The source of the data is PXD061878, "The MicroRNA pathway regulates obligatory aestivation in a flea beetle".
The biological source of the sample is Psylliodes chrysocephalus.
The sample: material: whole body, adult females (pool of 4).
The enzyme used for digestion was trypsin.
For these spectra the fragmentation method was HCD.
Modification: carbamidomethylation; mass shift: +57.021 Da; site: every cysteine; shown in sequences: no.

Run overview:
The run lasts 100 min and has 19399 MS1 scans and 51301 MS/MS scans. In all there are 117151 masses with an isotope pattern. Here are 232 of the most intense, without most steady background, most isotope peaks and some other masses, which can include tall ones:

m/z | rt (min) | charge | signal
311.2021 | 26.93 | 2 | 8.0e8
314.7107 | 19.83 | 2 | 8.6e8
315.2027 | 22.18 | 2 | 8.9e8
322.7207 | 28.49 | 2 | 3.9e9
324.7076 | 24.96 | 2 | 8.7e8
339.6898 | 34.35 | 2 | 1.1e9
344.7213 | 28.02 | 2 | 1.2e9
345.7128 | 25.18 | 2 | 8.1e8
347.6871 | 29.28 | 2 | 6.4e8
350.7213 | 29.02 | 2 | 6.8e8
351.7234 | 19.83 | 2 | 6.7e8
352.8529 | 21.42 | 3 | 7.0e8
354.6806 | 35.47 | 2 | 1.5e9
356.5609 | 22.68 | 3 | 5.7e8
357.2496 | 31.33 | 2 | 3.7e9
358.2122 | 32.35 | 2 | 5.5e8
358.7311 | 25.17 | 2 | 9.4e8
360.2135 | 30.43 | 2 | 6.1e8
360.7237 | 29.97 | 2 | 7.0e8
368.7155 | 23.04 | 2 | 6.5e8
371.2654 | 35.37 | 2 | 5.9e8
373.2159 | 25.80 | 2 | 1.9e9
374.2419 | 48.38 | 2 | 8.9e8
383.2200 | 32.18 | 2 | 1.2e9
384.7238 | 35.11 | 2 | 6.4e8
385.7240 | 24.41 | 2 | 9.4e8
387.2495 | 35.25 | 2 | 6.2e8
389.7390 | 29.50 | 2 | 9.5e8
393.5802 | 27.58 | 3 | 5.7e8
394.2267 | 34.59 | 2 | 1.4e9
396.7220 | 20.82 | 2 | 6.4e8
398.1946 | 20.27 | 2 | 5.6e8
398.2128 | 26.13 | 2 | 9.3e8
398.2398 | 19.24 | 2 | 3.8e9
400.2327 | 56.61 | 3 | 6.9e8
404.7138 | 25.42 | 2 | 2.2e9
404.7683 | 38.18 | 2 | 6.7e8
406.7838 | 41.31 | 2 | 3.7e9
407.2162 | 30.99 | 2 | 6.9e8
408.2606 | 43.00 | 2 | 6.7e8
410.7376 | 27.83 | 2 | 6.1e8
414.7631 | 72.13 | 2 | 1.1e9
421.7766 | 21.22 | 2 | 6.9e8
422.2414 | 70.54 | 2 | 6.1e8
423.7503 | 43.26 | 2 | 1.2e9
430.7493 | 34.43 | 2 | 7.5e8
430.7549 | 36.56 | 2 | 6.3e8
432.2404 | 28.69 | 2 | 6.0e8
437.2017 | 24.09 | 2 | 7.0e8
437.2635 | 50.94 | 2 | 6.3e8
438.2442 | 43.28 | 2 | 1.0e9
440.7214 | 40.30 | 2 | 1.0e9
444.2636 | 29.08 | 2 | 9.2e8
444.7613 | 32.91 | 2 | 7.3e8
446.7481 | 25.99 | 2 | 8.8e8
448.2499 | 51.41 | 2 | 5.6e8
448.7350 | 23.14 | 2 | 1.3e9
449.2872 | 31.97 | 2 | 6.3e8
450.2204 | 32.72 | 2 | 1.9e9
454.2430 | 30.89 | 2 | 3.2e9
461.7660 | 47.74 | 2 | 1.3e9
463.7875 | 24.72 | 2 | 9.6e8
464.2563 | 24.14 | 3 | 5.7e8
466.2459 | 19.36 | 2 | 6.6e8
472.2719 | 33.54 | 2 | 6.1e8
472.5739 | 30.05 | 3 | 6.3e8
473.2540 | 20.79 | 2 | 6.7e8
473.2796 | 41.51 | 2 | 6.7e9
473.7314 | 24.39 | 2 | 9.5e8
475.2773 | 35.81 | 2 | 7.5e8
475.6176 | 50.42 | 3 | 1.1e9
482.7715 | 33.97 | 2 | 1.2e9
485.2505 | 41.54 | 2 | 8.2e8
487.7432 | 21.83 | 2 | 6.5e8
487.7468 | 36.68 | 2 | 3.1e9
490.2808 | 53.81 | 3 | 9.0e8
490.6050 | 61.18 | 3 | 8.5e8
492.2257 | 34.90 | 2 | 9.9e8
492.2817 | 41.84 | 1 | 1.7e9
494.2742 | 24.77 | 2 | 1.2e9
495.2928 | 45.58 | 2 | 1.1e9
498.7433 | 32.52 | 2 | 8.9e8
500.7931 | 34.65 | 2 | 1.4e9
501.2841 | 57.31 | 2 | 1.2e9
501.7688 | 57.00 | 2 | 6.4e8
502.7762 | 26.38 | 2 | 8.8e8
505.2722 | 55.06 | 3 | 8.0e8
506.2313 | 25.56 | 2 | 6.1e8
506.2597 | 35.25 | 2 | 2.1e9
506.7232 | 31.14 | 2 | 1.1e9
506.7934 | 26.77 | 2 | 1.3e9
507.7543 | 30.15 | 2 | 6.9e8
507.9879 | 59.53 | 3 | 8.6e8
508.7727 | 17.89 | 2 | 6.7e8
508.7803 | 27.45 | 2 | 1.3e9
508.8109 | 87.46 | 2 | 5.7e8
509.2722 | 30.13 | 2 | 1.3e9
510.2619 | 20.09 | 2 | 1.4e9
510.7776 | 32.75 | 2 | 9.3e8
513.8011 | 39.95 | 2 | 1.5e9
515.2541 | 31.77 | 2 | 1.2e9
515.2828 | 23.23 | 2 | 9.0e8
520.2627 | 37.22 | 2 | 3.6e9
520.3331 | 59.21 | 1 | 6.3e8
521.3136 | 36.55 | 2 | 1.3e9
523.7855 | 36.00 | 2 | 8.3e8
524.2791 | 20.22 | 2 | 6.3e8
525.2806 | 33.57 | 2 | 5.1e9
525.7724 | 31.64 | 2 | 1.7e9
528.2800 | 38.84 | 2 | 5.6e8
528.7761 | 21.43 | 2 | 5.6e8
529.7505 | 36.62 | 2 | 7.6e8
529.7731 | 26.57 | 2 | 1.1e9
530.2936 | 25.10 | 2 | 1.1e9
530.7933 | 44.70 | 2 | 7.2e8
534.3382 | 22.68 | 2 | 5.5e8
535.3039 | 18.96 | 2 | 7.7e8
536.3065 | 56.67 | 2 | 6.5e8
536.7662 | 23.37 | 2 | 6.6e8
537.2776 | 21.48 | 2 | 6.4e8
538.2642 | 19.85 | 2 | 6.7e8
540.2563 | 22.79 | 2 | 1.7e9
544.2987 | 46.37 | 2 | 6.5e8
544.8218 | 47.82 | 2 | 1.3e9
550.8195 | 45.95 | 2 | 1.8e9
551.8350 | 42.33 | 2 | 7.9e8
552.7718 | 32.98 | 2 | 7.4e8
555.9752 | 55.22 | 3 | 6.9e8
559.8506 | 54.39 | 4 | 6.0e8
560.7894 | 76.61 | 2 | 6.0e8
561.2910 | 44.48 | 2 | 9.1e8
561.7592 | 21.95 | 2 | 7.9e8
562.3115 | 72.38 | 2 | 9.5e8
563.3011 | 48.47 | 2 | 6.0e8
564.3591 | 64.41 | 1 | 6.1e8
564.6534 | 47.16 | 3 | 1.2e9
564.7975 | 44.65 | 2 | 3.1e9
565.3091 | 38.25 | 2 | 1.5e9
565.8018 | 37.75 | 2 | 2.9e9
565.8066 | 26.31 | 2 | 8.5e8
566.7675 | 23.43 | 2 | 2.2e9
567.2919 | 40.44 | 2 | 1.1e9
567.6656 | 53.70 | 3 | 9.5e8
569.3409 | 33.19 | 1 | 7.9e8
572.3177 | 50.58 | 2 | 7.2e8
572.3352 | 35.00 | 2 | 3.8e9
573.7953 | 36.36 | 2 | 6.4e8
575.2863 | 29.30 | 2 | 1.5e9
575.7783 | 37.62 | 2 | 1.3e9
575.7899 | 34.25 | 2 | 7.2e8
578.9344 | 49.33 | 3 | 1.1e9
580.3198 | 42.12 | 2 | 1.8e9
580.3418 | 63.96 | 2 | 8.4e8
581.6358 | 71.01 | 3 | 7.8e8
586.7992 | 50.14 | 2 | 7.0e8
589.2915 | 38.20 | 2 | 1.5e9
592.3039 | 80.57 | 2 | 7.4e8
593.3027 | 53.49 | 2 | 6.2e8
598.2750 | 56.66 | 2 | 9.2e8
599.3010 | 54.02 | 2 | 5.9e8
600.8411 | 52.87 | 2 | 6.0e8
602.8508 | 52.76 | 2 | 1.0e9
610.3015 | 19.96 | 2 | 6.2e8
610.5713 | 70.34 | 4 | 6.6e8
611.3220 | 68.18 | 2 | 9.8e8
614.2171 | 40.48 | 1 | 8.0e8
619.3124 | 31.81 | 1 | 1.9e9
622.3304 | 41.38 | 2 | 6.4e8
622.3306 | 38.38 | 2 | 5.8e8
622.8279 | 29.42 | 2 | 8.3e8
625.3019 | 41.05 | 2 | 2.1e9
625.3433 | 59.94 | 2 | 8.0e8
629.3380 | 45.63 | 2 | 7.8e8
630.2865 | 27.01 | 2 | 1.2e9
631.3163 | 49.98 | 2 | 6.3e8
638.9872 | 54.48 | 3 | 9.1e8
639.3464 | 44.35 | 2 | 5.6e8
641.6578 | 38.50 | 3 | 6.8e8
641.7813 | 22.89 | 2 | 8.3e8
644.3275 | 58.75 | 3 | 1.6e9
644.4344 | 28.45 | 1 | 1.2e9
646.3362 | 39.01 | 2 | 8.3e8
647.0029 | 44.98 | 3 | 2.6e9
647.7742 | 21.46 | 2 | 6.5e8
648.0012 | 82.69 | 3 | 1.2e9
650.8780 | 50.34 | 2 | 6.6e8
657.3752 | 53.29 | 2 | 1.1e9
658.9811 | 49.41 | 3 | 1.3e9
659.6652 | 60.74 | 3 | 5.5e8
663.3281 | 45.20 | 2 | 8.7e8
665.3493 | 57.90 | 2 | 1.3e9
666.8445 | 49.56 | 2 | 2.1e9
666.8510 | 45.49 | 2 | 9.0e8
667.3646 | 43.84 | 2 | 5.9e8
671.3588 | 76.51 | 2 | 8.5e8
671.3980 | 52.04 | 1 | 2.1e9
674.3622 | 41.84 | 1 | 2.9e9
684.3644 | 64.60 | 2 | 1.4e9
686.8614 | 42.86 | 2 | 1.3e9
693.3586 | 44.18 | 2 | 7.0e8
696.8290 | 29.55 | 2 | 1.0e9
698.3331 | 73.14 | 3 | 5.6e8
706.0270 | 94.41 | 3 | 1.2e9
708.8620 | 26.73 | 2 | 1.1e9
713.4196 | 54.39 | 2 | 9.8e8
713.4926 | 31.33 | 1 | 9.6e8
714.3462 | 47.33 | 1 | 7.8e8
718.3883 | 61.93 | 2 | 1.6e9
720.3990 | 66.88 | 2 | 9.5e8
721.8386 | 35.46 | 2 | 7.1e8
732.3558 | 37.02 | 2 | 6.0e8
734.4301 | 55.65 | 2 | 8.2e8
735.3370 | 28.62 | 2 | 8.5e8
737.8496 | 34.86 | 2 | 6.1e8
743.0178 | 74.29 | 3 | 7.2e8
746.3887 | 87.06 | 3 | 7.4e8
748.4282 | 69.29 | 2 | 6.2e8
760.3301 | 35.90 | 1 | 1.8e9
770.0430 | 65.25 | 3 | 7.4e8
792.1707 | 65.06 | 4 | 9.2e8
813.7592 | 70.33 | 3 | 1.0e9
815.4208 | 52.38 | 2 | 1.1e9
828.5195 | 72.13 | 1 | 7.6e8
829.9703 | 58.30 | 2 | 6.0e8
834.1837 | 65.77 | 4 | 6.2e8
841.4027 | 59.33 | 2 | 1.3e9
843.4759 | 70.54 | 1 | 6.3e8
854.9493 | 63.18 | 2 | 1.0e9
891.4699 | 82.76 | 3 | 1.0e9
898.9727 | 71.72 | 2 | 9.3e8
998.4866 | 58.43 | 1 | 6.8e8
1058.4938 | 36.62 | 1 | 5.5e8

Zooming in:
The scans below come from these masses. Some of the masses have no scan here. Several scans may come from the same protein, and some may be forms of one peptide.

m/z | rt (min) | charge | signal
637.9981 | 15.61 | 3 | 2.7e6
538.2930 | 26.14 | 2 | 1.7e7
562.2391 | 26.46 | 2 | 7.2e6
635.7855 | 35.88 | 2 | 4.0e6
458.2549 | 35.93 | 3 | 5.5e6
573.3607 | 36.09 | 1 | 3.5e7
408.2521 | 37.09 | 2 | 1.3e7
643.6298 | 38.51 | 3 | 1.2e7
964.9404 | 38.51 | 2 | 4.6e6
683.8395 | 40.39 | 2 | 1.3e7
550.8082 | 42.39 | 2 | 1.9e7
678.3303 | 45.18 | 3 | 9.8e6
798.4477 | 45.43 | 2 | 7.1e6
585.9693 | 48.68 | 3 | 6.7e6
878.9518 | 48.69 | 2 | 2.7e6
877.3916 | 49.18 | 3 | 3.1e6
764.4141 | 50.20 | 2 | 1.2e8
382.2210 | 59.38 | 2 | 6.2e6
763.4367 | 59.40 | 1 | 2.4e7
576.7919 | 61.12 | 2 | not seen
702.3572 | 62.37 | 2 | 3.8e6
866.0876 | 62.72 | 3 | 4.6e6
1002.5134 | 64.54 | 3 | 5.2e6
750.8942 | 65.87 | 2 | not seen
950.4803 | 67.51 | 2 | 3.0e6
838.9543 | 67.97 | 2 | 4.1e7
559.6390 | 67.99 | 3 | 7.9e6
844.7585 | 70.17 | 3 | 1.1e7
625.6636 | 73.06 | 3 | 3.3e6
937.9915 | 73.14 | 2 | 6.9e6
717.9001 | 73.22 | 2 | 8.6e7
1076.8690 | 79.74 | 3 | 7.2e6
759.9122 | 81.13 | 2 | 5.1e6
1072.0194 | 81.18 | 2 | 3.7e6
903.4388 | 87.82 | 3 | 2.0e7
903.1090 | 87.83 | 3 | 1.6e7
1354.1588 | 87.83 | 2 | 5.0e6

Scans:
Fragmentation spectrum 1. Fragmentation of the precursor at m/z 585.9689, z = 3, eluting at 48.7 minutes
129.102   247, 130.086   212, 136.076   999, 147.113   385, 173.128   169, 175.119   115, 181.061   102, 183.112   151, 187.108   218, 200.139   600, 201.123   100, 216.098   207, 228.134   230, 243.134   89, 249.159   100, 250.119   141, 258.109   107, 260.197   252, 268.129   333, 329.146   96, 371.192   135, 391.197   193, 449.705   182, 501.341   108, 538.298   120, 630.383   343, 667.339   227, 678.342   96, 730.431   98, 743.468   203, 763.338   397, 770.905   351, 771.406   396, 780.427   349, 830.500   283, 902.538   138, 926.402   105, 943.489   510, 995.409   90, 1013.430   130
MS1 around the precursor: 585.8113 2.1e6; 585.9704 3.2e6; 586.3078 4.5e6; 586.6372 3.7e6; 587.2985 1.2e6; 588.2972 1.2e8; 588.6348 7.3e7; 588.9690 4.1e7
What it could be:
1. SQFRDEYSLEQILK [99%]
Protein: Sterol carrier protein 2 (PSYICH_LOCUS1691, A0A9P0CAQ4)
Peak assignments: {"immonium Y": 136.076, "b6": 763.338, "y12++ isotope": 771.406, "y1": 147.113, "y12++": 770.905, "y5": 630.383, "y7": 830.500, "y2": 260.197, "y1-H2O": 129.102, "y1-NH3": 130.086, "b2": 216.098, "y6": 743.468, "internal SL-CO": 173.128, "internal SL-H2O": 183.112, "internal LEQ": 371.192, "b8": 1013.430, "y4": 501.341, "internal EQ": 258.109, "b7": 926.402, "internal SL": 201.123, "internal LE": 243.134}

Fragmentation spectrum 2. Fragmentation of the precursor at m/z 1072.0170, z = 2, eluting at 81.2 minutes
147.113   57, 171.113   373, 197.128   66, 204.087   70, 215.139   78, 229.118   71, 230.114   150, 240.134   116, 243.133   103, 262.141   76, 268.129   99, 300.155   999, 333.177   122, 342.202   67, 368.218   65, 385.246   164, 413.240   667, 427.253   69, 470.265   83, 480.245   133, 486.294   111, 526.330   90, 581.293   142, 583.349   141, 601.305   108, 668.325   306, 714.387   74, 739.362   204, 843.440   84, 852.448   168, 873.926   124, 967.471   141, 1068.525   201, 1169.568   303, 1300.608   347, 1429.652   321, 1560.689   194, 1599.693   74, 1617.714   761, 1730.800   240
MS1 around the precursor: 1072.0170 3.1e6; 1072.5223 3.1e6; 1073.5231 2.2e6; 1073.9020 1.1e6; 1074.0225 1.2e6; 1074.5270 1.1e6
What it could be:
1. AVEILGMEMTTDLASTFADK [99%]
Protein: Sterol carrier protein 2 (PSYICH_LOCUS1691, A0A9P0CAQ4)
Peak assignments: {"b3": 300.155, "y15": 1617.714, "b4": 413.240, "b2": 171.113, "y12": 1300.608, "y13": 1429.652, "y6": 668.325, "y11": 1169.568, "y16": 1730.800, "y7": 739.362, "y10": 1068.525, "y14": 1560.689, "y8": 852.448, "a4": 385.246, "y5": 581.293, "b6": 583.349, "y9": 967.471, "y4": 480.245, "y3": 333.177, "internal EI": 243.133, "internal EI-CO": 215.139, "y2": 262.141, "y15-H2O": 1599.693, "b7": 714.387, "internal VE": 229.118, "internal VEI": 342.202, "y1": 147.113}

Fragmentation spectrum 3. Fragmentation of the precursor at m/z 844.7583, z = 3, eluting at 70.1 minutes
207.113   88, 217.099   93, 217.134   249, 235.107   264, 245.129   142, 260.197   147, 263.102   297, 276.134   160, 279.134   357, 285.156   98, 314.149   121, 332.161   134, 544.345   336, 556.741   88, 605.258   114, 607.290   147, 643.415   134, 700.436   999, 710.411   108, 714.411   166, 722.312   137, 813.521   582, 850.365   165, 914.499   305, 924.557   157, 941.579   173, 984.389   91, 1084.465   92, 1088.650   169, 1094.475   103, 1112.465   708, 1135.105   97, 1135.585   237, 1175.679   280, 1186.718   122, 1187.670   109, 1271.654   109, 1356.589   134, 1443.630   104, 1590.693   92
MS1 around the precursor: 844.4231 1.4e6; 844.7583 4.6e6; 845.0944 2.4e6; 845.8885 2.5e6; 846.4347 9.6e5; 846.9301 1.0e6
What it could be:
1. FDSSFDREQPFSFQLGVGQVIK as its M+1 isotope [99%]
Protein: peptidylprolyl isomerase (PSYICH_LOCUS13181, A0A9P0D1L7)
Peak assignments: {"y7": 700.436, "b9": 1112.465, "y8": 813.521, "y5": 544.345, "b2": 263.102, "y11": 1175.679, "a2": 235.107, "internal PF-CO": 217.134, "y9": 941.579, "y10": 1088.650, "internal FQ": 276.134, "y9-NH3": 924.557, "internal PFSFQ": 607.290, "y2": 260.197, "internal PF": 245.129, "b12++": 722.312, "y6": 643.415, "internal PFS": 332.161, "b11": 1356.589, "internal PFS-H2O": 314.149, "b10++": 605.258, "y13++": 710.411, "b12": 1443.630, "internal VGQ": 285.156, "b13": 1590.693, "a9": 1084.465, "b9++": 556.741}

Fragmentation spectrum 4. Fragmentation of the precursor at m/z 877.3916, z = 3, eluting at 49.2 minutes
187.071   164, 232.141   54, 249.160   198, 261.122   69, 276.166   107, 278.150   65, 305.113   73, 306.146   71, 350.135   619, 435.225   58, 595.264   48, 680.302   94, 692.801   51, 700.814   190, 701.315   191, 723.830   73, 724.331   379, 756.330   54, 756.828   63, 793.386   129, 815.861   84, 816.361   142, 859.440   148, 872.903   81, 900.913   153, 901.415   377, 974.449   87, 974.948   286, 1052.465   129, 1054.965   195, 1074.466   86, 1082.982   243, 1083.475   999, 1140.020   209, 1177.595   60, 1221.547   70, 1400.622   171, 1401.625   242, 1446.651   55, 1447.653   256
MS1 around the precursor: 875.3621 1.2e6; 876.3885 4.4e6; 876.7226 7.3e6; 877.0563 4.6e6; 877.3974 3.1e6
What it could be:
1. GEYIGCFGLTEPNHGSDIGSMETR as its M+3 isotope [90%]
Protein: glutaryl-CoA dehydrogenase (ETF) (PSYICH_LOCUS12189, A0A9P0D6V2)
Peak assignments: {"y20++ isotope": 1083.475, "b3": 350.135, "y17++ isotope": 901.415, "y20++": 1082.982, "y13 isotope": 1401.625, "y13++ isotope": 701.315, "y13++": 700.814, "y13": 1400.622, "b2": 187.071, "y17++": 900.913, "y15++ isotope": 816.361, "y7": 793.386, "y10": 1052.465, "y2": 276.166, "y6": 680.302, "y20-NH3++": 1074.466, "y15++": 815.861, "y14-NH3++": 756.828, "y14-H2O++": 756.330, "y11++": 595.264}

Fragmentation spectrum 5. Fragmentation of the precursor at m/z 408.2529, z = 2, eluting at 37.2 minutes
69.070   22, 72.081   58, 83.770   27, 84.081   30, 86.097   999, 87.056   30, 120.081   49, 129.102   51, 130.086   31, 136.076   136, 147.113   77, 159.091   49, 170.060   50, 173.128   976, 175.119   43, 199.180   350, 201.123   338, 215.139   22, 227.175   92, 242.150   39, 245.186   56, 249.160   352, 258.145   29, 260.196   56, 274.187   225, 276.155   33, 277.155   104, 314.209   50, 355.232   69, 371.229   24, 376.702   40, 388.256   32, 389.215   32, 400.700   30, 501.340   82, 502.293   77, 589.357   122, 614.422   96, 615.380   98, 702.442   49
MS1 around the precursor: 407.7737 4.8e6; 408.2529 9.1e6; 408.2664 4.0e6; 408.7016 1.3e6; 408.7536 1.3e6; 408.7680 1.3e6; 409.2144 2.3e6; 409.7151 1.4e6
What it could be:
1. SLILDVR [65%]
Protein: Ig-like domain-containing protein (PSYICH_LOCUS13445, A0A9P0DAI8), if the peptide is right
Peak assignments: {"immonium L/I": 86.097, "a2": 173.128, "internal LI-CO": 199.180, "b2": 201.123, "y2": 274.187, "y5": 615.380, "internal LI": 227.175, "y4": 502.293, "immonium V": 72.081, "b3": 314.209, "y1": 175.119, "y3": 389.215}

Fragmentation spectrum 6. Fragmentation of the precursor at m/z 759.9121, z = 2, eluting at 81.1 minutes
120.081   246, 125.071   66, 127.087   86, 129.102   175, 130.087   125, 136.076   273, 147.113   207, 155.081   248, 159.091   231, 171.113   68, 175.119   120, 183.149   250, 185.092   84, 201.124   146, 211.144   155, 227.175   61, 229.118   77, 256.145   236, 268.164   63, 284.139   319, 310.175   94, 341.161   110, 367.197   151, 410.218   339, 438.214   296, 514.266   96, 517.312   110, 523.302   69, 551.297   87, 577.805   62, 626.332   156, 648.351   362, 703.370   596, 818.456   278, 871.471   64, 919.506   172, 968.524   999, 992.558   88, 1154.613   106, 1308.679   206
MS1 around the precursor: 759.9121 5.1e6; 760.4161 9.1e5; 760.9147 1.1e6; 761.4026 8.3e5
What it could be:
1. IPGPWPIPFFGYK [99%]
Protein: Cytochrome P450 (PSYICH_LOCUS386, A0A9P0G6Y6)
Peak assignments: {"y8": 968.524, "y12++": 703.370, "b6": 648.351, "internal PW": 284.139, "internal PGPW": 438.214, "immonium Y": 136.076, "a2": 183.149, "internal PG": 155.081, "immonium F": 120.081, "internal PW-CO": 256.145, "immonium W": 159.091, "y1": 147.113, "y11": 1308.679, "y1-H2O": 129.102, "y10++": 626.332, "b2": 211.144, "y3": 367.197, "y1-NH3": 130.087, "internal GPW": 341.161, "y9": 1154.613, "y4": 514.266, "y2": 310.175, "b5": 551.297, "internal PG-CO": 127.087, "a5": 523.302, "y7": 871.471, "b3": 268.164, "y9++": 577.805}

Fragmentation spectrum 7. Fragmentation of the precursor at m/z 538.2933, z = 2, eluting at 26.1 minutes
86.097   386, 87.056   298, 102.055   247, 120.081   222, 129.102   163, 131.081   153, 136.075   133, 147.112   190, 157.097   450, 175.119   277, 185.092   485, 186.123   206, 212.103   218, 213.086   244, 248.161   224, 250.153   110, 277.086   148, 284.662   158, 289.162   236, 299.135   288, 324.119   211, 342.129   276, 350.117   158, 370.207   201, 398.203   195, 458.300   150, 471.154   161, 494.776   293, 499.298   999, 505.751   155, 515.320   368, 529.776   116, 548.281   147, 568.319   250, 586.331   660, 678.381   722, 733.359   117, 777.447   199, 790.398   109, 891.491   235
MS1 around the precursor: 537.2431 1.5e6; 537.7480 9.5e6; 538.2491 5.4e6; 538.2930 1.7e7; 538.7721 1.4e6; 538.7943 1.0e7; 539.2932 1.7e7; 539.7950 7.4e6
What it could be:
1. SPNVYGPLTK [99%]
Protein: Sterol carrier protein 2 (PSYICH_LOCUS1691, A0A9P0CAQ4)
Peak assignments: {"y6": 678.381, "b2": 185.092, "a2": 157.097, "immonium L/I": 86.097, "y5": 515.320, "immonium N": 87.056, "y9++": 494.776, "b3": 299.135, "y8": 891.491, "y2": 248.161, "internal PN": 212.103, "a4": 370.207, "y7": 777.447, "b4": 398.203, "y1": 147.112, "y1-H2O": 129.102, "y4": 458.300, "immonium Y": 136.075, "prec-NH3++": 529.776}

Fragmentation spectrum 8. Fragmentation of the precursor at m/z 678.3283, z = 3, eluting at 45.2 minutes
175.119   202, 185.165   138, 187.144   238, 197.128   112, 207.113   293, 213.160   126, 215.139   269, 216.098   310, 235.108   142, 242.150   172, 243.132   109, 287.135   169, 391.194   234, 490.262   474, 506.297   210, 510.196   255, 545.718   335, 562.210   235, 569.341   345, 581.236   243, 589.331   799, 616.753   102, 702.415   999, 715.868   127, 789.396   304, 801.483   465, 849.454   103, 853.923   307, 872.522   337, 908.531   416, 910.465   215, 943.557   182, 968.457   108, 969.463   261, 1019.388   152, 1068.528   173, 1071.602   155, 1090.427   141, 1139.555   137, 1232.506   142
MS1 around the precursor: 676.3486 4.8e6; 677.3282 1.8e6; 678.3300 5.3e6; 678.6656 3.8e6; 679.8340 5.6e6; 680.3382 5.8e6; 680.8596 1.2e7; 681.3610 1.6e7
What it could be:
1. LQCCPTSDGAAAVIVVSER [99%]
Protein: Sterol carrier protein 2 (PSYICH_LOCUS1691, A0A9P0CAQ4)
Peak assignments: {"y6": 702.415, "y5": 589.331, "y4": 490.262, "y7": 801.483, "y8": 872.522, "b4": 562.210, "y3": 391.194, "y1": 175.119, "y9": 943.557, "b2": 242.150, "y2-NH3": 287.135, "b9": 1019.388, "b12": 1232.506, "b10": 1090.427, "internal VI-CO": 185.165, "internal VI": 213.160}

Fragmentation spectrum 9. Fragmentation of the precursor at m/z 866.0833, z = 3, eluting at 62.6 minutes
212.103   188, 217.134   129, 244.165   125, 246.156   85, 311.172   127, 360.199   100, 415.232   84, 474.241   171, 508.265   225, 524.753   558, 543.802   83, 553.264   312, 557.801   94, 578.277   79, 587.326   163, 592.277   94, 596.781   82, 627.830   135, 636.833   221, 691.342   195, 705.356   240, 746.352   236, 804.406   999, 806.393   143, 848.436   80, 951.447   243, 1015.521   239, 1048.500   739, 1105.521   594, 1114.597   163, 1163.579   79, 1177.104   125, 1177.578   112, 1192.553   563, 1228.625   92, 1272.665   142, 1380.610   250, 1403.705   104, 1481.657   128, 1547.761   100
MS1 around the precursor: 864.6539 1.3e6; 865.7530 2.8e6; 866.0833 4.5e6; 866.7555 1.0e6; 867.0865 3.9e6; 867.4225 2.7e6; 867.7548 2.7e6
What it could be:
1. VPEDHLLPNVTGMSGPFGCLNNAR as its M+1 isotope [99%]
Protein: glutaryl-CoA dehydrogenase (ETF) (PSYICH_LOCUS12189, A0A9P0D6V2)
Peak assignments: {"y9": 1048.500, "y10": 1105.521, "y11": 1192.553, "y9++": 524.753, "y10++": 553.264, "y13": 1380.610, "y8": 951.447, "internal PEDHLL": 705.356, "b9": 1015.521, "b9++": 508.265, "b12++": 636.833, "b6": 691.342, "internal PN": 212.103, "y4": 474.241, "b10": 1114.597, "y5": 587.326, "b12": 1272.665, "b12-H2O++": 627.830, "y14": 1481.657, "internal PNV": 311.172, "b13": 1403.705, "y3": 360.199, "b15": 1547.761, "b10++": 557.801, "internal PEDHL": 592.277, "y2": 246.156, "y11++": 596.781}

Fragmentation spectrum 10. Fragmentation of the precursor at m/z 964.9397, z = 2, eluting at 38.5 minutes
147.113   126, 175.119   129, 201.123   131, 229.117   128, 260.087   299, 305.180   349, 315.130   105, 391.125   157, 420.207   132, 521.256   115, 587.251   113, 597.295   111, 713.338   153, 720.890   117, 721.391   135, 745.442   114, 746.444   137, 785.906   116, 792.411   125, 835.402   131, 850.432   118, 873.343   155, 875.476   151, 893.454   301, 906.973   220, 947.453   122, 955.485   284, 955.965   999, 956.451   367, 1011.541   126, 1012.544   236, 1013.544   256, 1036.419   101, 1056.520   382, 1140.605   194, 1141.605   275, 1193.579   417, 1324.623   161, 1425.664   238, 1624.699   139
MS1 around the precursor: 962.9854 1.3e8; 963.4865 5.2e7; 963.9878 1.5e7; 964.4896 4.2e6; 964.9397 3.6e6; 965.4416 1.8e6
What it could be:
1. SGDMLTMHYTGTLTDGTK [99%]
Protein: peptidylprolyl isomerase (PSYICH_LOCUS13181, A0A9P0D1L7)
Peak assignments: {"y11": 1193.579, "y10": 1056.520, "y3": 305.180, "y9": 893.454, "b3": 260.087, "y13": 1425.664, "y12": 1324.623, "b4": 391.125, "b8": 873.343, "y13++": 713.338, "b15": 1624.699, "y4": 420.207, "y15++": 835.402, "y1": 147.113, "y8": 792.411, "y5": 521.256, "b6-H2O": 587.251, "y11++": 597.295, "b9": 1036.419}

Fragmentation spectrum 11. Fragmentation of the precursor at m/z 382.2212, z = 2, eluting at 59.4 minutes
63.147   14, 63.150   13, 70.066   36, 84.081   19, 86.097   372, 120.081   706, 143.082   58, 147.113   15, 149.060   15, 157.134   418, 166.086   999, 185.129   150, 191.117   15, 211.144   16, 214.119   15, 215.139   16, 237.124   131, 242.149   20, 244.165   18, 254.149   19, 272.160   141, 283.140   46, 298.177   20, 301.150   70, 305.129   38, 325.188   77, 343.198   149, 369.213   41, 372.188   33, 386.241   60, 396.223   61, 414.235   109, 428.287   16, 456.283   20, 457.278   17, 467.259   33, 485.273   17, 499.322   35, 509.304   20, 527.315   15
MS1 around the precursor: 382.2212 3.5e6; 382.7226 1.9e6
What it could be:
1. AITGIAAF [95%]
Protein: glutaryl-CoA dehydrogenase (ETF) (PSYICH_LOCUS12189, A0A9P0D6V2)
Peak assignments: {"y1": 166.086, "immonium F": 120.081, "a2": 157.134, "immonium L/I": 86.097, "b2": 185.129, "b4": 343.198, "internal ITG": 272.160, "y2": 237.124, "b4-H2O": 325.188, "internal AA": 143.082, "a6": 499.322, "internal GIA": 242.149, "b5": 456.283, "b6-H2O": 509.304, "internal ITG-H2O": 254.149, "internal IT": 215.139, "a5": 428.287, "b6": 527.315}

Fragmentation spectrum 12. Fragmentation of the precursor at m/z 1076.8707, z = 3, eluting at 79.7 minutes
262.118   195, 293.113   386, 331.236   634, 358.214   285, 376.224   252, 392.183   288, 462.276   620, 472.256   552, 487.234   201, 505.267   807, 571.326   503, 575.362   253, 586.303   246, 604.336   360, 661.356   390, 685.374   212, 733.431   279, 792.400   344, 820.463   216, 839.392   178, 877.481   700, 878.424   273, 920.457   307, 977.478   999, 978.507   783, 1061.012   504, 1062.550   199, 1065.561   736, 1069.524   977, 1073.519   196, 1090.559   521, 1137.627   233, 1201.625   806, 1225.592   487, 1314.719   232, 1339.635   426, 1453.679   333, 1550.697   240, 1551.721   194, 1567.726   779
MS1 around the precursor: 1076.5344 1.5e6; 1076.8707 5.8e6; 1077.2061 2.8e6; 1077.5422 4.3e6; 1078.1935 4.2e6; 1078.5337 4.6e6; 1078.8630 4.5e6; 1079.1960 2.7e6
What it could be:
1. VIYEVGMQGIPIFNVNNNCSTGSSALMLAK as its M+1 isotope [99%]
Protein: Sterol carrier protein 2 (PSYICH_LOCUS1691, A0A9P0CAQ4)
Peak assignments: {"b9": 977.478, "y20++": 1069.524, "b4": 505.267, "y15": 1567.726, "y11": 1065.561, "y9": 877.481, "y3": 331.236, "y4": 462.276, "internal PIFN": 472.256, "b10": 1090.559, "y20-NH3++": 1061.012, "internal PIFNV": 571.326, "y12": 1225.592, "y13": 1339.635, "b6": 661.356, "internal YE": 293.113, "b5": 604.336, "b7": 792.400, "y14": 1453.679, "b8": 920.457, "internal YEV": 392.183, "b3-H2O": 358.214, "y7": 733.431, "y5": 575.362, "b3": 376.224, "y15-NH3": 1550.697, "y8": 820.463, "internal FN": 262.118}

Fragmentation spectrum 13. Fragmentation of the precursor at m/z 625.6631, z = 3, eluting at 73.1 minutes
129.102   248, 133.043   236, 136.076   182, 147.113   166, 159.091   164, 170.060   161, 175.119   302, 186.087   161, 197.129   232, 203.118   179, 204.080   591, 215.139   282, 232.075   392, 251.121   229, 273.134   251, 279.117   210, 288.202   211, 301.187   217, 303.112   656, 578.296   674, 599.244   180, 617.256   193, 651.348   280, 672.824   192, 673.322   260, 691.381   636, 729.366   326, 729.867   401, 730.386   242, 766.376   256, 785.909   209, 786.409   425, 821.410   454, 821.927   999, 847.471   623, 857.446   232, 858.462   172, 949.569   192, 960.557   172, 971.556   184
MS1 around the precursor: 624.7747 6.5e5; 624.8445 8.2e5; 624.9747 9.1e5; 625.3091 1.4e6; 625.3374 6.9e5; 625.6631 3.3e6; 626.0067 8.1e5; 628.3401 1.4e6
What it could be:
1. EIMNEIGQLGVLGCTLK [90%]
Protein: glutaryl-CoA dehydrogenase (ETF) (PSYICH_LOCUS12189, A0A9P0D6V2)
Peak assignments: {"y5": 578.296, "y6": 691.381, "y8": 847.471, "a2": 215.139, "y1-H2O": 129.102, "immonium C(cam)": 133.043, "b5": 617.256, "b5-H2O": 599.244, "y9": 960.557, "y1": 147.113}

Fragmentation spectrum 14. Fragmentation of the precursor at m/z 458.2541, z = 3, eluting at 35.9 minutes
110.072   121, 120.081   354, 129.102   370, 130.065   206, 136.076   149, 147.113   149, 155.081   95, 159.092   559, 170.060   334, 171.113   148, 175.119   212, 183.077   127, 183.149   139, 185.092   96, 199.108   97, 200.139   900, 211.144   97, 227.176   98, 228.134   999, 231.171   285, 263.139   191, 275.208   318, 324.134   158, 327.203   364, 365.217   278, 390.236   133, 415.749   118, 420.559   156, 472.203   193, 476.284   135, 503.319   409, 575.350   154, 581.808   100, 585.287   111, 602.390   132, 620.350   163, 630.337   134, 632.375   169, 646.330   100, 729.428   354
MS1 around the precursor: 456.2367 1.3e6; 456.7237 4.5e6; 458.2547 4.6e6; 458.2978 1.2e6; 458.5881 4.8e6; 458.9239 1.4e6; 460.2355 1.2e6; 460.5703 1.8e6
What it could be:
1. LPTSADWVLDKK [99%]
Protein: Aminotransferase class I/classII large domain-containing protein (PSYICH_LOCUS2319, A0A9P0CMN2)
Peak assignments: {"immonium W": 159.092, "y4": 503.319, "y1-H2O": 129.102, "y2": 275.208, "internal PTSAD": 472.203, "y11+++": 420.559, "y1": 147.113, "a2": 183.149, "y11++": 630.337, "y3": 390.236, "y5": 602.390, "b6": 585.287, "y10++": 581.808, "b2": 211.144}

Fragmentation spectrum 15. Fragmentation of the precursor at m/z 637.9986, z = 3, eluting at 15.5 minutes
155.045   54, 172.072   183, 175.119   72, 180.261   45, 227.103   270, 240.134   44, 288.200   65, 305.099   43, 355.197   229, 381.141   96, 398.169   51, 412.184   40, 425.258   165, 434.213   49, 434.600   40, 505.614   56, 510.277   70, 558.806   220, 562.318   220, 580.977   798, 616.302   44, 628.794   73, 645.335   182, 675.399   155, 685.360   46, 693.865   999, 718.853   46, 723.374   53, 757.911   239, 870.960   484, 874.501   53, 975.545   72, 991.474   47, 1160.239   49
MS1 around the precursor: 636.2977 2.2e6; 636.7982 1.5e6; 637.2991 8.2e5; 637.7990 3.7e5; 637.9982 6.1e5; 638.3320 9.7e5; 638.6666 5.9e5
What it could be:
1. GNPEKPGQETAQIHHIR [99%]
Protein: Small ribosomal subunit protein uS10 (PSYICH_LOCUS15737, A0A9P0GJI8)
Peak assignments: {"y12++": 693.865, "y15+++": 580.977, "y15++": 870.960, "internal PE": 227.103, "y13++": 757.911, "internal PEK": 355.197, "y4": 562.318, "b2": 172.072, "y11++": 645.335, "y3": 425.258, "y5": 675.399, "b4-NH3": 381.141, "y1": 175.119, "y8": 975.545, "y2": 288.200, "b2-NH3": 155.045, "y7": 874.501, "b4": 398.169, "y12-NH3++": 685.360, "internal PGQE": 412.184}

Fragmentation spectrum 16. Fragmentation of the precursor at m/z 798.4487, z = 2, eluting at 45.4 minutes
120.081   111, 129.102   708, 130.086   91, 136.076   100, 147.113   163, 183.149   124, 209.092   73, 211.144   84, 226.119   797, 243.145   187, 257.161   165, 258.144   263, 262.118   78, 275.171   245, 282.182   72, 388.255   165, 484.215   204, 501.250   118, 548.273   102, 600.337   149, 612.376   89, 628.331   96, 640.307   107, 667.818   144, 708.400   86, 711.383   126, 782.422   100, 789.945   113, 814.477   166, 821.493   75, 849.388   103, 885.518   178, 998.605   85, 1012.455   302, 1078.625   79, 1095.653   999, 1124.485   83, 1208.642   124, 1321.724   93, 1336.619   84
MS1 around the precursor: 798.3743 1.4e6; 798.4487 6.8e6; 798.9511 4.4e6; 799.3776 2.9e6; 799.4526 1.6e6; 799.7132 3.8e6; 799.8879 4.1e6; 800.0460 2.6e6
What it could be:
1. (pyro)-QFNKPLAANQLIQK [99%]
Protein: glutaryl-CoA dehydrogenase (ETF) (PSYICH_LOCUS12189, A0A9P0D6V2)
Peak assignments: {"y10": 1095.653, "y1-H2O": 129.102, "y2-NH3": 258.144, "y2": 275.171, "b4-NH3": 484.215, "internal NK": 243.145, "y8": 885.518, "y7": 814.477, "y3": 388.255, "y2-H2O": 257.161, "y1": 147.113, "b6": 711.383, "internal PL-CO": 183.149, "b11": 1208.642, "b4": 501.250, "immonium F": 120.081, "b7": 782.422, "b12": 1321.724, "y1-NH3": 130.086, "y11++": 612.376, "y9": 998.605, "internal PL": 211.144, "y10-NH3": 1078.625, "internal FN": 262.118, "internal PLA": 282.182}

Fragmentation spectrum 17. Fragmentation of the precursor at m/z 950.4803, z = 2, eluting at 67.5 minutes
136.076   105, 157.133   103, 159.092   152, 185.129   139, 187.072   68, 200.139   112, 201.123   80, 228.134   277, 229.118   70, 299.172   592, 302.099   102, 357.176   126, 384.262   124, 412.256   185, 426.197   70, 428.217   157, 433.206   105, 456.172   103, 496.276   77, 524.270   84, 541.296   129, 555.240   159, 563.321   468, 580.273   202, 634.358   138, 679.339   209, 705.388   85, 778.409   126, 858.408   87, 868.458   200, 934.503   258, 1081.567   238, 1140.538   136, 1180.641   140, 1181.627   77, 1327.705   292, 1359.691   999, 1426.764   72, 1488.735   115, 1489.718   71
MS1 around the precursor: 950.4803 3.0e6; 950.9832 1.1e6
What it could be:
1. GEDATVFVNVYAAPAFTK [99%]
Protein: Ig-like domain-containing protein (PSYICH_LOCUS13445, A0A9P0DAI8)
Peak assignments: {"y5": 563.321, "y12": 1327.705, "y10": 1081.567, "y8": 868.458, "b6-H2O": 555.240, "y11": 1180.641, "y6": 634.358, "immonium Y": 136.076, "b5-H2O": 456.172, "b3": 302.099, "y7": 705.388, "y13": 1426.764, "b2": 187.072}

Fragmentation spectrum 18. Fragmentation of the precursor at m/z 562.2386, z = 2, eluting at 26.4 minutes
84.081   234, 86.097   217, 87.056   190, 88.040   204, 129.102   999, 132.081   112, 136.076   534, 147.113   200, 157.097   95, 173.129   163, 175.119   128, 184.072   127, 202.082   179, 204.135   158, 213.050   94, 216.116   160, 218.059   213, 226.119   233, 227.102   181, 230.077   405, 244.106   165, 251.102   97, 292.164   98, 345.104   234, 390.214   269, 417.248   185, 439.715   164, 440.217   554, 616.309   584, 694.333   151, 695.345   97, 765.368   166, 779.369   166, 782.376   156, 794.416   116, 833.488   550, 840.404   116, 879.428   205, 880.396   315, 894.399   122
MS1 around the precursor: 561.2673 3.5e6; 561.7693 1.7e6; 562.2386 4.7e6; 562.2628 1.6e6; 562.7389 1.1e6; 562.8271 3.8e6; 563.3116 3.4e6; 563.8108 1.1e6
What it could be:
1. NDDYPEWGK [99%]
Protein: Sterol carrier protein 2 (PSYICH_LOCUS1691, A0A9P0CAQ4)
Peak assignments: {"y1-H2O": 129.102, "y5": 616.309, "immonium Y": 136.076, "b2": 230.077, "y3": 390.214, "b3": 345.104, "immonium K-NH3": 84.081, "immonium D": 88.040, "y1": 147.113, "a1": 87.056, "a2": 202.082, "y6": 779.369, "y2": 204.135, "y7": 894.399, "b2-NH3": 213.050}

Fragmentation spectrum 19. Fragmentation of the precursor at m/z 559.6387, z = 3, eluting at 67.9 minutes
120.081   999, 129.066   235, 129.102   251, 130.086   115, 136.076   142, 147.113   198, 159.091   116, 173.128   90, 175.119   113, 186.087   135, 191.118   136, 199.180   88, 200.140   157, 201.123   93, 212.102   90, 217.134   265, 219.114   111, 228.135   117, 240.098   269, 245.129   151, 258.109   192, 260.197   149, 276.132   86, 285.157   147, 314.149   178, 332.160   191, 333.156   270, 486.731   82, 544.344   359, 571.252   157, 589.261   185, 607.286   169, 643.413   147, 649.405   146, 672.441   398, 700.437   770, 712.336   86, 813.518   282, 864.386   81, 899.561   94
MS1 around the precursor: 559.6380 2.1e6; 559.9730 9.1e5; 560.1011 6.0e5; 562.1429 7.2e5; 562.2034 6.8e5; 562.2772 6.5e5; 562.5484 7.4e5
What it could be:
1. EQPFSFQLGVGQVIK [99%]
Protein: peptidylprolyl isomerase (PSYICH_LOCUS13181, A0A9P0D1L7)
Peak assignments: {"immonium F": 120.081, "y7": 700.437, "y5": 544.344, "y8": 813.518, "b2-H2O": 240.098, "internal PF-CO": 217.134, "y1-H2O": 129.102, "y1": 147.113, "b2": 258.109, "internal PFS": 332.160, "b5": 589.261, "internal PFS-H2O": 314.149, "internal PFSFQ": 607.286, "b5-H2O": 571.252, "internal QV-CO": 200.140, "internal PF": 245.129, "y2": 260.197, "y6": 643.413, "internal VGQ": 285.157, "internal GQ": 186.087, "internal QV": 228.135, "y1-NH3": 130.086, "internal FQ": 276.132, "b7": 864.386}

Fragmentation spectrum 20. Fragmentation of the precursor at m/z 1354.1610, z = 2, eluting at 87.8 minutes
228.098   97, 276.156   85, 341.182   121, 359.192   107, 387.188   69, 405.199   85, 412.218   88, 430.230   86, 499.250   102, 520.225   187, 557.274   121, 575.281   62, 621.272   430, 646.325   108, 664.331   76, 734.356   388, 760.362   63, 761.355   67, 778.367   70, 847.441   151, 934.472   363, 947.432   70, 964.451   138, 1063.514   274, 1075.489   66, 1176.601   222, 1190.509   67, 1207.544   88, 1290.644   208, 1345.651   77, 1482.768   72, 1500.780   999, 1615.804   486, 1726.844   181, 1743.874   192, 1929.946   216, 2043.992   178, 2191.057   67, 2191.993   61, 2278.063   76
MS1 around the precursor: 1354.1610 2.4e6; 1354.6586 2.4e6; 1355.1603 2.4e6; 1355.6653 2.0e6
What it could be:
1. ASSLASFNWQDPLNLESLLTDEEK [99%]
Protein: glutaryl-CoA dehydrogenase (ETF) (PSYICH_LOCUS12189, A0A9P0D6V2)
Peak assignments: {"y13": 1500.780, "y14": 1615.804, "y5": 621.272, "y6": 734.356, "y8": 934.472, "y9": 1063.514, "y10": 1176.601, "y16": 1929.946, "y11": 1290.644, "y15": 1743.874, "y4": 520.225, "y15-NH3": 1726.844, "y17": 2043.992, "y7": 847.441, "b9": 964.451, "b4-H2O": 341.182, "b7-H2O": 646.325, "b4": 359.192, "b6-H2O": 499.250, "b3-H2O": 228.098, "b5-H2O": 412.218, "b11": 1207.544, "b5": 430.230, "y2": 276.156, "y3": 405.199, "prec-NH3++": 1345.651, "b7": 664.331, "y13-H2O": 1482.768, "b9-NH3": 947.432, "b8": 778.367, "y3-H2O": 387.188, "y18": 2191.057, "b11-NH3": 1190.509, "b10-NH3": 1075.489, "b8-H2O": 760.362}

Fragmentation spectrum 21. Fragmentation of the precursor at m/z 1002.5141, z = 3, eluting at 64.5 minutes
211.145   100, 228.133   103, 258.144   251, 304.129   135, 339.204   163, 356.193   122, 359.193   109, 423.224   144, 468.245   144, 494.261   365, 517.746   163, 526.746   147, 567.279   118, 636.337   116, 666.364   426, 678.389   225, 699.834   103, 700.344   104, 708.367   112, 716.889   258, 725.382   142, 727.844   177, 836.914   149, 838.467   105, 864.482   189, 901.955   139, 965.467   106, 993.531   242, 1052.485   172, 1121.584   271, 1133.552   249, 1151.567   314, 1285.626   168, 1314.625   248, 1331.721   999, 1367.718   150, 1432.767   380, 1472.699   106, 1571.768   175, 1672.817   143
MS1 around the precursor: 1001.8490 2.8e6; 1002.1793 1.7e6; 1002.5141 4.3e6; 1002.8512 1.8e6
What it could be:
1. NLQMVHQNSVYTGVTPIQESVAIAFEK as its M+2 isotope [99%]
Protein: Aminotransferase class I/classII large domain-containing protein (PSYICH_LOCUS2319, A0A9P0CMN2)
Peak assignments: {"y12": 1331.721, "y12++": 666.364, "y13": 1432.767, "y4": 494.261, "b10": 1151.567, "y10": 1121.584, "y13++": 716.889, "y2-H2O": 258.144, "b10-H2O": 1133.552, "b11": 1314.625, "y9": 993.531, "y6": 678.389, "y8": 864.482, "b13-H2O++": 727.844, "b14": 1571.768, "b9": 1052.485, "b9-H2O++": 517.746, "internal PIQ": 339.204, "b15++": 836.914, "b9++": 526.746, "internal PIQE": 468.245, "y3": 423.224, "b15": 1672.817, "b3": 356.193, "b10-H2O++": 567.279, "y13-NH3++": 708.367, "internal TGVT": 359.193, "b8": 965.467, "b13": 1472.699, "b2": 228.133, "b12-NH3++": 699.834, "internal PI": 211.145}

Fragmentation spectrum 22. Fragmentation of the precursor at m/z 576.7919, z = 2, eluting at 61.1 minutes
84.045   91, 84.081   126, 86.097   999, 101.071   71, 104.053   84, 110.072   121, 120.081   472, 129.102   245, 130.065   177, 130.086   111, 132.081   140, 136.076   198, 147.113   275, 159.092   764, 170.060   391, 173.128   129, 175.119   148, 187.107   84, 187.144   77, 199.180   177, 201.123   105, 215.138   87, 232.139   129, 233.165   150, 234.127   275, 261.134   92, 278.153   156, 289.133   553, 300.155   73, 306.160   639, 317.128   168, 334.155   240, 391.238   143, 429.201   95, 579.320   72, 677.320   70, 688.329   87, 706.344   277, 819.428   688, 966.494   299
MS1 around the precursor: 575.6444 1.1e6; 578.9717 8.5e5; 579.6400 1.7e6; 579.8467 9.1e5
What it could be:
1. WFLEGELMK [99%]
Protein: Ig-like domain-containing protein (PSYICH_LOCUS13445, A0A9P0DAI8)
Peak assignments: {"immonium L/I": 86.097, "immonium W": 159.092, "y7": 819.428, "a2": 306.160, "immonium F": 120.081, "y8": 966.494, "y6": 706.344, "y1": 147.113, "y1-H2O": 129.102, "b2": 334.155, "y2": 278.153, "y3": 391.238, "immonium K-NH3": 84.081, "y1-NH3": 130.086, "internal LEGE": 429.201, "immonium E-H2O": 84.045, "y6-H2O": 688.329, "immonium M": 104.053, "internal LEG": 300.155}

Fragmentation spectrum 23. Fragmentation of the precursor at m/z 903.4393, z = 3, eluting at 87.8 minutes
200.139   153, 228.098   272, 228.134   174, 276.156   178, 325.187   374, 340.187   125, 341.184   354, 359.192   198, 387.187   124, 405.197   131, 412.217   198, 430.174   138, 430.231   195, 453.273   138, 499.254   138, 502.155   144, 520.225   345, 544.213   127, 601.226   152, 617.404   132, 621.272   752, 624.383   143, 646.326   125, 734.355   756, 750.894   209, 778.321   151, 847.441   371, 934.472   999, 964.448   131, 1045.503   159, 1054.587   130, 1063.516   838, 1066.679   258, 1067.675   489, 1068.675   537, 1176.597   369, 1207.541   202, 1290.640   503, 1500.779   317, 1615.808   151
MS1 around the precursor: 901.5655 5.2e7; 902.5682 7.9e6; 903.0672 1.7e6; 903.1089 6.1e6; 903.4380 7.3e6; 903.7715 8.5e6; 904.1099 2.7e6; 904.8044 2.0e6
What it could be:
1. ASSLASFNWQDPLNLESLLTDEEK as its M+1 isotope [98%]
Protein: glutaryl-CoA dehydrogenase (ETF) (PSYICH_LOCUS12189, A0A9P0D6V2)
Peak assignments: {"y8": 934.472, "y9": 1063.516, "y6": 734.355, "y5": 621.272, "y11": 1290.640, "internal PLN": 325.187, "y7": 847.441, "y10": 1176.597, "b4-H2O": 341.184, "y4": 520.225, "y13": 1500.779, "b3-H2O": 228.098, "y13++": 750.894, "b11": 1207.541, "b5-H2O": 412.217, "b4": 359.192, "b5": 430.231, "y2": 276.156, "internal LN": 228.134, "y9-H2O": 1045.503, "internal LN-CO": 200.139, "y14": 1615.808, "internal WQD": 430.174, "b6-H2O": 499.254, "y3": 405.197, "b9": 964.448, "internal NWQD": 544.213, "y3-H2O": 387.187}

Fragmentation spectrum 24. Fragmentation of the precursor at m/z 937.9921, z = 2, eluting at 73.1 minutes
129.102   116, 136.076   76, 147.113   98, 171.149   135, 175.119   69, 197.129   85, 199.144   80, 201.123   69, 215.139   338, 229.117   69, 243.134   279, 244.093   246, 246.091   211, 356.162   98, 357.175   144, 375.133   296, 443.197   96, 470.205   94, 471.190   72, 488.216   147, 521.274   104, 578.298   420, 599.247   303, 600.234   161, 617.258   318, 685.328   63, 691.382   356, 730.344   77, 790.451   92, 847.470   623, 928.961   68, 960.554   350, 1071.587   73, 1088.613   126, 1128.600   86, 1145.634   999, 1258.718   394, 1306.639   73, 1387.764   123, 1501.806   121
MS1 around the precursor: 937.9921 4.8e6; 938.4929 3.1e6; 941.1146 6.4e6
Same neutral mass as scan 13, at another charge and at about the same time. Shared peaks include scan 13's b5, y1, y5, y6, y8 and y9.
What it could be:
1. EIMNEIGQLGVLGCTLK [99%]
Protein: glutaryl-CoA dehydrogenase (ETF) (PSYICH_LOCUS12189, A0A9P0D6V2)
Peak assignments: {"y11": 1145.634, "y8": 847.470, "y5": 578.298, "y12": 1258.718, "y6": 691.382, "y9": 960.554, "a2": 215.139, "b5": 617.258, "b5-H2O": 599.247, "internal MNE": 375.133, "b2": 243.134, "internal NE": 244.093, "internal MN": 246.091, "b5-NH3": 600.234, "b4": 488.216, "internal NEI": 357.175, "y10": 1088.613, "y13": 1387.764, "y14": 1501.806, "y1-H2O": 129.102, "y4": 521.274, "y1": 147.113, "b3-H2O": 356.162, "b4-H2O": 470.205, "y7": 790.451, "y11-NH3": 1128.600, "b6": 730.344, "y10-NH3": 1071.587, "b4-NH3": 471.190}

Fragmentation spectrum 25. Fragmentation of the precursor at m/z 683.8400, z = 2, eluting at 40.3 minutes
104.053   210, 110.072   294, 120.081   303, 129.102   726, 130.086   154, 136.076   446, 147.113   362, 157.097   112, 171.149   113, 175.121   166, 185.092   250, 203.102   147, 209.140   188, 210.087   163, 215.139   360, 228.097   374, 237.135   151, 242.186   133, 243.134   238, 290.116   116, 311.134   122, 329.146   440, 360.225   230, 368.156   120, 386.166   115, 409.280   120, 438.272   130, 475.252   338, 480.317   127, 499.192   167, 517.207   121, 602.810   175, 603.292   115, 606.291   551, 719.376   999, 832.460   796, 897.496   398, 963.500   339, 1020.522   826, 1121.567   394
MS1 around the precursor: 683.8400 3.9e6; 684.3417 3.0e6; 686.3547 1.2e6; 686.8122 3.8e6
What it could be:
1. GSTTGMILMDNVK [99%]
Protein: glutaryl-CoA dehydrogenase (ETF) (PSYICH_LOCUS12189, A0A9P0D6V2)
Peak assignments: {"y6": 719.376, "y9": 1020.522, "y7": 832.460, "y1-H2O": 129.102, "y5": 606.291, "b4-H2O": 329.146, "y10": 1121.567, "b3-H2O": 228.097, "y1": 147.113, "y8": 963.500, "y4": 475.252, "internal TT-H2O": 185.092, "y3": 360.225, "immonium M": 104.053, "y11-H2O++": 602.810, "y1-NH3": 130.086, "internal TT": 203.102, "b6-H2O": 517.207, "internal TGM": 290.116, "b5-H2O": 386.166}

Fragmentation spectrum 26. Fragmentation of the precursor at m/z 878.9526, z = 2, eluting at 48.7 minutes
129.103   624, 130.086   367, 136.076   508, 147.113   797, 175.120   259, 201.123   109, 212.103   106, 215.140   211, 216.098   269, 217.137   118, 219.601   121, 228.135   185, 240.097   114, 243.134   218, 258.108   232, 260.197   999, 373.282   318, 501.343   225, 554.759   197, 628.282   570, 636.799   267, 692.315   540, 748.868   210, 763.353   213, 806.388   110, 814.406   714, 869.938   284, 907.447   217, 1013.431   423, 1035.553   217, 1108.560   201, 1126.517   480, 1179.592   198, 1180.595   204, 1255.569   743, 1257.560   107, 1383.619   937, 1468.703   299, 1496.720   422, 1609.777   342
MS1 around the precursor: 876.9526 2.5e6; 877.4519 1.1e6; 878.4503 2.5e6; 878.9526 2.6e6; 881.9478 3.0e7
What it could be:
1. SQFRDEYSLEQILK as its M+1 isotope [99%]
Protein: Sterol carrier protein 2 (PSYICH_LOCUS1691, A0A9P0CAQ4)
Peak assignments: {"y2": 260.197, "b11": 1383.619, "y1": 147.113, "b10": 1255.569, "y1-H2O": 129.103, "b10++": 628.282, "b11++": 692.315, "immonium Y": 136.076, "b9": 1126.517, "b8": 1013.431, "b12": 1496.720, "y1-NH3": 130.086, "b13": 1609.777, "y3": 373.282, "a12": 1468.703, "prec-NH3++": 869.938, "b2": 216.098, "internal EQ": 258.108, "y4": 501.343, "internal LE": 243.134, "internal LE-CO": 215.140, "b9-H2O++": 554.759, "internal EQ-H2O": 240.097, "internal SL": 201.123}

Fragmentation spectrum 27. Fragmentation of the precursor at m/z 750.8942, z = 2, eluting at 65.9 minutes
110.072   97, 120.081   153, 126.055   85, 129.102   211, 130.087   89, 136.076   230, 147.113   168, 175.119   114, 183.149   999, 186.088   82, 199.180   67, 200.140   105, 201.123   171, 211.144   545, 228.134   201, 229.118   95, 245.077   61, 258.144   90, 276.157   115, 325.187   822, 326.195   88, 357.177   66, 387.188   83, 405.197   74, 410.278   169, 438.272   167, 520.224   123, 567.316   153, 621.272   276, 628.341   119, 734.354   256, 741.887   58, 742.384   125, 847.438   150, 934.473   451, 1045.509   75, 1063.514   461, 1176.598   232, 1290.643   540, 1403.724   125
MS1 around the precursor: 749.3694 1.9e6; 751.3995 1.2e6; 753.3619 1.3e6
Compared with scan 20, the neutral mass is about 1206.53 Da lighter. Shared peaks include scan 20's y4, y5, y6, y7, y8, y9, y10 and y11.
What it could be:
1. PLNLESLLTDEEK [99%]
Protein: glutaryl-CoA dehydrogenase (ETF) (PSYICH_LOCUS12189, A0A9P0D6V2)
Peak assignments: {"a2": 183.149, "b3": 325.187, "b2": 211.144, "y11": 1290.643, "y9": 1063.514, "y8": 934.473, "y5": 621.272, "y6": 734.354, "y10": 1176.598, "y1-H2O": 129.102, "internal LN": 228.134, "internal SL": 201.123, "a4": 410.278, "y1": 147.113, "b4": 438.272, "b5": 567.316, "y7": 847.438, "prec-NH3++": 742.384, "y12": 1403.724, "y4": 520.224, "y2": 276.157, "internal LN-CO": 200.140, "y2-H2O": 258.144, "y1-NH3": 130.087, "y3-H2O": 387.188, "y9-H2O": 1045.509, "y3": 405.197, "internal NLE": 357.177, "internal DE": 245.077, "prec-H2O++": 741.887}

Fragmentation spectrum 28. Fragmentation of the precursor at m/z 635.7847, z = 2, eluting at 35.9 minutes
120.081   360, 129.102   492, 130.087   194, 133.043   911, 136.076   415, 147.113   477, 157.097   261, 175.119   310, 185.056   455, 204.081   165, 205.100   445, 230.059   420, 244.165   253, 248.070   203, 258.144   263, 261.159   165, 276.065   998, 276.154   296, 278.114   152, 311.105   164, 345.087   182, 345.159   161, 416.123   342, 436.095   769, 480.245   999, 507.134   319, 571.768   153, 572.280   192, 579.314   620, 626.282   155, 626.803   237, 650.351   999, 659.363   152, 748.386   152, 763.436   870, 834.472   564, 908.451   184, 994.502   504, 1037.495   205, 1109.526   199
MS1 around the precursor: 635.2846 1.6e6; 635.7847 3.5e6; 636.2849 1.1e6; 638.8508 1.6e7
What it could be:
1. CDCALAVGFEK as its M+1 isotope [99%]
Protein: Sterol carrier protein 2 (PSYICH_LOCUS1691, A0A9P0CAQ4)
Peak assignments: {"y4": 480.245, "y6": 650.351, "b2": 276.065, "a1": 133.043, "y7": 763.436, "b3": 436.095, "y5": 579.314, "y8": 834.472, "y9": 994.502, "y1-H2O": 129.102, "y1": 147.113, "immonium F": 120.081, "b4": 507.134, "y2": 276.154, "y2-H2O": 258.144, "internal VG": 157.097, "a2": 248.070, "y10": 1109.526, "y1-NH3": 130.087, "internal CAL": 345.159, "prec-H2O++": 626.282}

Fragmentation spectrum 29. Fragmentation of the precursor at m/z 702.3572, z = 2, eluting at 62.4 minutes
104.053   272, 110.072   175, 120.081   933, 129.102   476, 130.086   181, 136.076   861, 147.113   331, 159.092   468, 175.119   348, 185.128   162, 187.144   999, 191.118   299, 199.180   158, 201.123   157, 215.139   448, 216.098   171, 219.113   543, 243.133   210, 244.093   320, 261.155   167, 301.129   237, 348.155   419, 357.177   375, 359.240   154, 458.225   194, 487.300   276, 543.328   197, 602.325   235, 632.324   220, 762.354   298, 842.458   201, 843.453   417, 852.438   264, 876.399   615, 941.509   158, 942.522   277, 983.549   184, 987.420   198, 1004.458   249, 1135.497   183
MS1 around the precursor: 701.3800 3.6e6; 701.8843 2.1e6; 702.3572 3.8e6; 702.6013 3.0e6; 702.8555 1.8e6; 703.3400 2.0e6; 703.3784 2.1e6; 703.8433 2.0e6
What it could be:
1. DGTFTTISSLSFK [50%]
Protein: Ig-like domain-containing protein (PSYICH_LOCUS13445, A0A9P0DAI8), if the peptide is right
Peak assignments: {"immonium F": 120.081, "y1-H2O": 129.102, "y1": 147.113, "y9": 983.549, "y1-NH3": 130.086}

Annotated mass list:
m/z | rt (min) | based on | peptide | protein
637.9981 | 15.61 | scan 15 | GNPEKPGQETAQIHHIR | Small ribosomal subunit protein uS10 (A0A9P0GJI8)
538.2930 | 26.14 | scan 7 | SPNVYGPLTK | Sterol carrier protein 2 (A0A9P0CAQ4)
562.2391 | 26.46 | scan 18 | NDDYPEWGK | Sterol carrier protein 2 (A0A9P0CAQ4)
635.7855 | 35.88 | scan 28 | CDCALAVGFEK as its M+1 isotope | Sterol carrier protein 2 (A0A9P0CAQ4)
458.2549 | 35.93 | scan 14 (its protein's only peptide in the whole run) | LPTSADWVLDKK | Aminotransferase class I/classII large domain-containing protein (A0A9P0CMN2) (rests on one peptide)
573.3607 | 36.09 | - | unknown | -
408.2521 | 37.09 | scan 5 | SLILDVR (uncertain) | Ig-like domain-containing protein (A0A9P0DAI8), if the peptide is right
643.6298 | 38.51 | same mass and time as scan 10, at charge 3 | SGDMLTMHYTGTLTDGTK | peptidylprolyl isomerase (A0A9P0D1L7)
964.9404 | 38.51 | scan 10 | SGDMLTMHYTGTLTDGTK | peptidylprolyl isomerase (A0A9P0D1L7)
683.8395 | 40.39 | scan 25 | GSTTGMILMDNVK | glutaryl-CoA dehydrogenase (ETF) (A0A9P0D6V2)
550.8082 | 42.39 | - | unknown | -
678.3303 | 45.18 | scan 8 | LQCCPTSDGAAAVIVVSER | Sterol carrier protein 2 (A0A9P0CAQ4)
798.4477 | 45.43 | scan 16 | (pyro)-QFNKPLAANQLIQK | glutaryl-CoA dehydrogenase (ETF) (A0A9P0D6V2)
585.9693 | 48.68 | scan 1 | SQFRDEYSLEQILK | Sterol carrier protein 2 (A0A9P0CAQ4)
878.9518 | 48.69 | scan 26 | SQFRDEYSLEQILK as its M+1 isotope | Sterol carrier protein 2 (A0A9P0CAQ4)
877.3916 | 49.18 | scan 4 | GEYIGCFGLTEPNHGSDIGSMETR as its M+3 isotope | glutaryl-CoA dehydrogenase (ETF) (A0A9P0D6V2)
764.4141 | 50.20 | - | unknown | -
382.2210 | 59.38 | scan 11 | AITGIAAF | glutaryl-CoA dehydrogenase (ETF) (A0A9P0D6V2)
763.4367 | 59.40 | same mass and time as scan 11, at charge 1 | AITGIAAF | glutaryl-CoA dehydrogenase (ETF) (A0A9P0D6V2)
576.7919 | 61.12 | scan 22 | WFLEGELMK | Ig-like domain-containing protein (A0A9P0DAI8)
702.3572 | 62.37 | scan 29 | DGTFTTISSLSFK (only a guess) | Ig-like domain-containing protein (A0A9P0DAI8), if the peptide is right
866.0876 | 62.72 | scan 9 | VPEDHLLPNVTGMSGPFGCLNNAR as its M+1 isotope | glutaryl-CoA dehydrogenase (ETF) (A0A9P0D6V2)
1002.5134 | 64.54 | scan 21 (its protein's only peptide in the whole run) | NLQMVHQNSVYTGVTPIQESVAIAFEK as its M+2 isotope | Aminotransferase class I/classII large domain-containing protein (A0A9P0CMN2) (rests on one peptide)
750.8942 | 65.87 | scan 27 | PLNLESLLTDEEK | glutaryl-CoA dehydrogenase (ETF) (A0A9P0D6V2)
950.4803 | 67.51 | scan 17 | GEDATVFVNVYAAPAFTK | Ig-like domain-containing protein (A0A9P0DAI8)
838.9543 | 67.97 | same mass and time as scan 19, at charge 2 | EQPFSFQLGVGQVIK | peptidylprolyl isomerase (A0A9P0D1L7)
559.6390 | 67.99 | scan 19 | EQPFSFQLGVGQVIK | peptidylprolyl isomerase (A0A9P0D1L7)
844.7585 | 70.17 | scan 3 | FDSSFDREQPFSFQLGVGQVIK as its M+1 isotope | peptidylprolyl isomerase (A0A9P0D1L7)
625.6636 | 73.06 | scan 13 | EIMNEIGQLGVLGCTLK | glutaryl-CoA dehydrogenase (ETF) (A0A9P0D6V2)
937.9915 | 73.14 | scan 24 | EIMNEIGQLGVLGCTLK | glutaryl-CoA dehydrogenase (ETF) (A0A9P0D6V2)
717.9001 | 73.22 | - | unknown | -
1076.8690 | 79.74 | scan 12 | VIYEVGMQGIPIFNVNNNCSTGSSALMLAK as its M+1 isotope | Sterol carrier protein 2 (A0A9P0CAQ4)
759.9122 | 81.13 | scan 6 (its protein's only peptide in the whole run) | IPGPWPIPFFGYK | Cytochrome P450 (A0A9P0G6Y6) (rests on one peptide)
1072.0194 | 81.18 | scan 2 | AVEILGMEMTTDLASTFADK | Sterol carrier protein 2 (A0A9P0CAQ4)
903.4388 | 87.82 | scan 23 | ASSLASFNWQDPLNLESLLTDEEK as its M+1 isotope | glutaryl-CoA dehydrogenase (ETF) (A0A9P0D6V2)
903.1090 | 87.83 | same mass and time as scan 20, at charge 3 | ASSLASFNWQDPLNLESLLTDEEK | glutaryl-CoA dehydrogenase (ETF) (A0A9P0D6V2)
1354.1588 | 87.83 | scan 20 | ASSLASFNWQDPLNLESLLTDEEK | glutaryl-CoA dehydrogenase (ETF) (A0A9P0D6V2)

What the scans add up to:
- Scans 1, 2, 7, 8, 12, 18, 26 and 28: 7 peptides of Sterol carrier protein 2 (PSYICH_LOCUS1691, A0A9P0CAQ4). These scans cover residues 21-29, 64-93, 101-111, 186-228 and 239-258 of its 541 residues.
- Scans 3, 10 and 19: 3 peptides of peptidylprolyl isomerase (PSYICH_LOCUS13181, A0A9P0D1L7). These scans cover residues 42-81 of its 216 residues.
- Scans 4, 9, 11, 13, 16, 20, 23, 24, 25 and 27: 8 peptides of glutaryl-CoA dehydrogenase (ETF) (PSYICH_LOCUS12189, A0A9P0D6V2). These scans cover residues 31-54, 84-100, 160-183, 249-285, 312-325 and 418-425 of its 425 residues.
- Scans 14 and 21: 2 peptides of Aminotransferase class I/classII large domain-containing protein (PSYICH_LOCUS2319, A0A9P0CMN2). These scans cover residues 158-169 and 272-298 of its 426 residues.
- Scans 17 and 22: 2 peptides of Ig-like domain-containing protein (PSYICH_LOCUS13445, A0A9P0DAI8). These scans cover residues 260-268 and 413-430 of its 947 residues. Scans 5 and 29 may belong here too.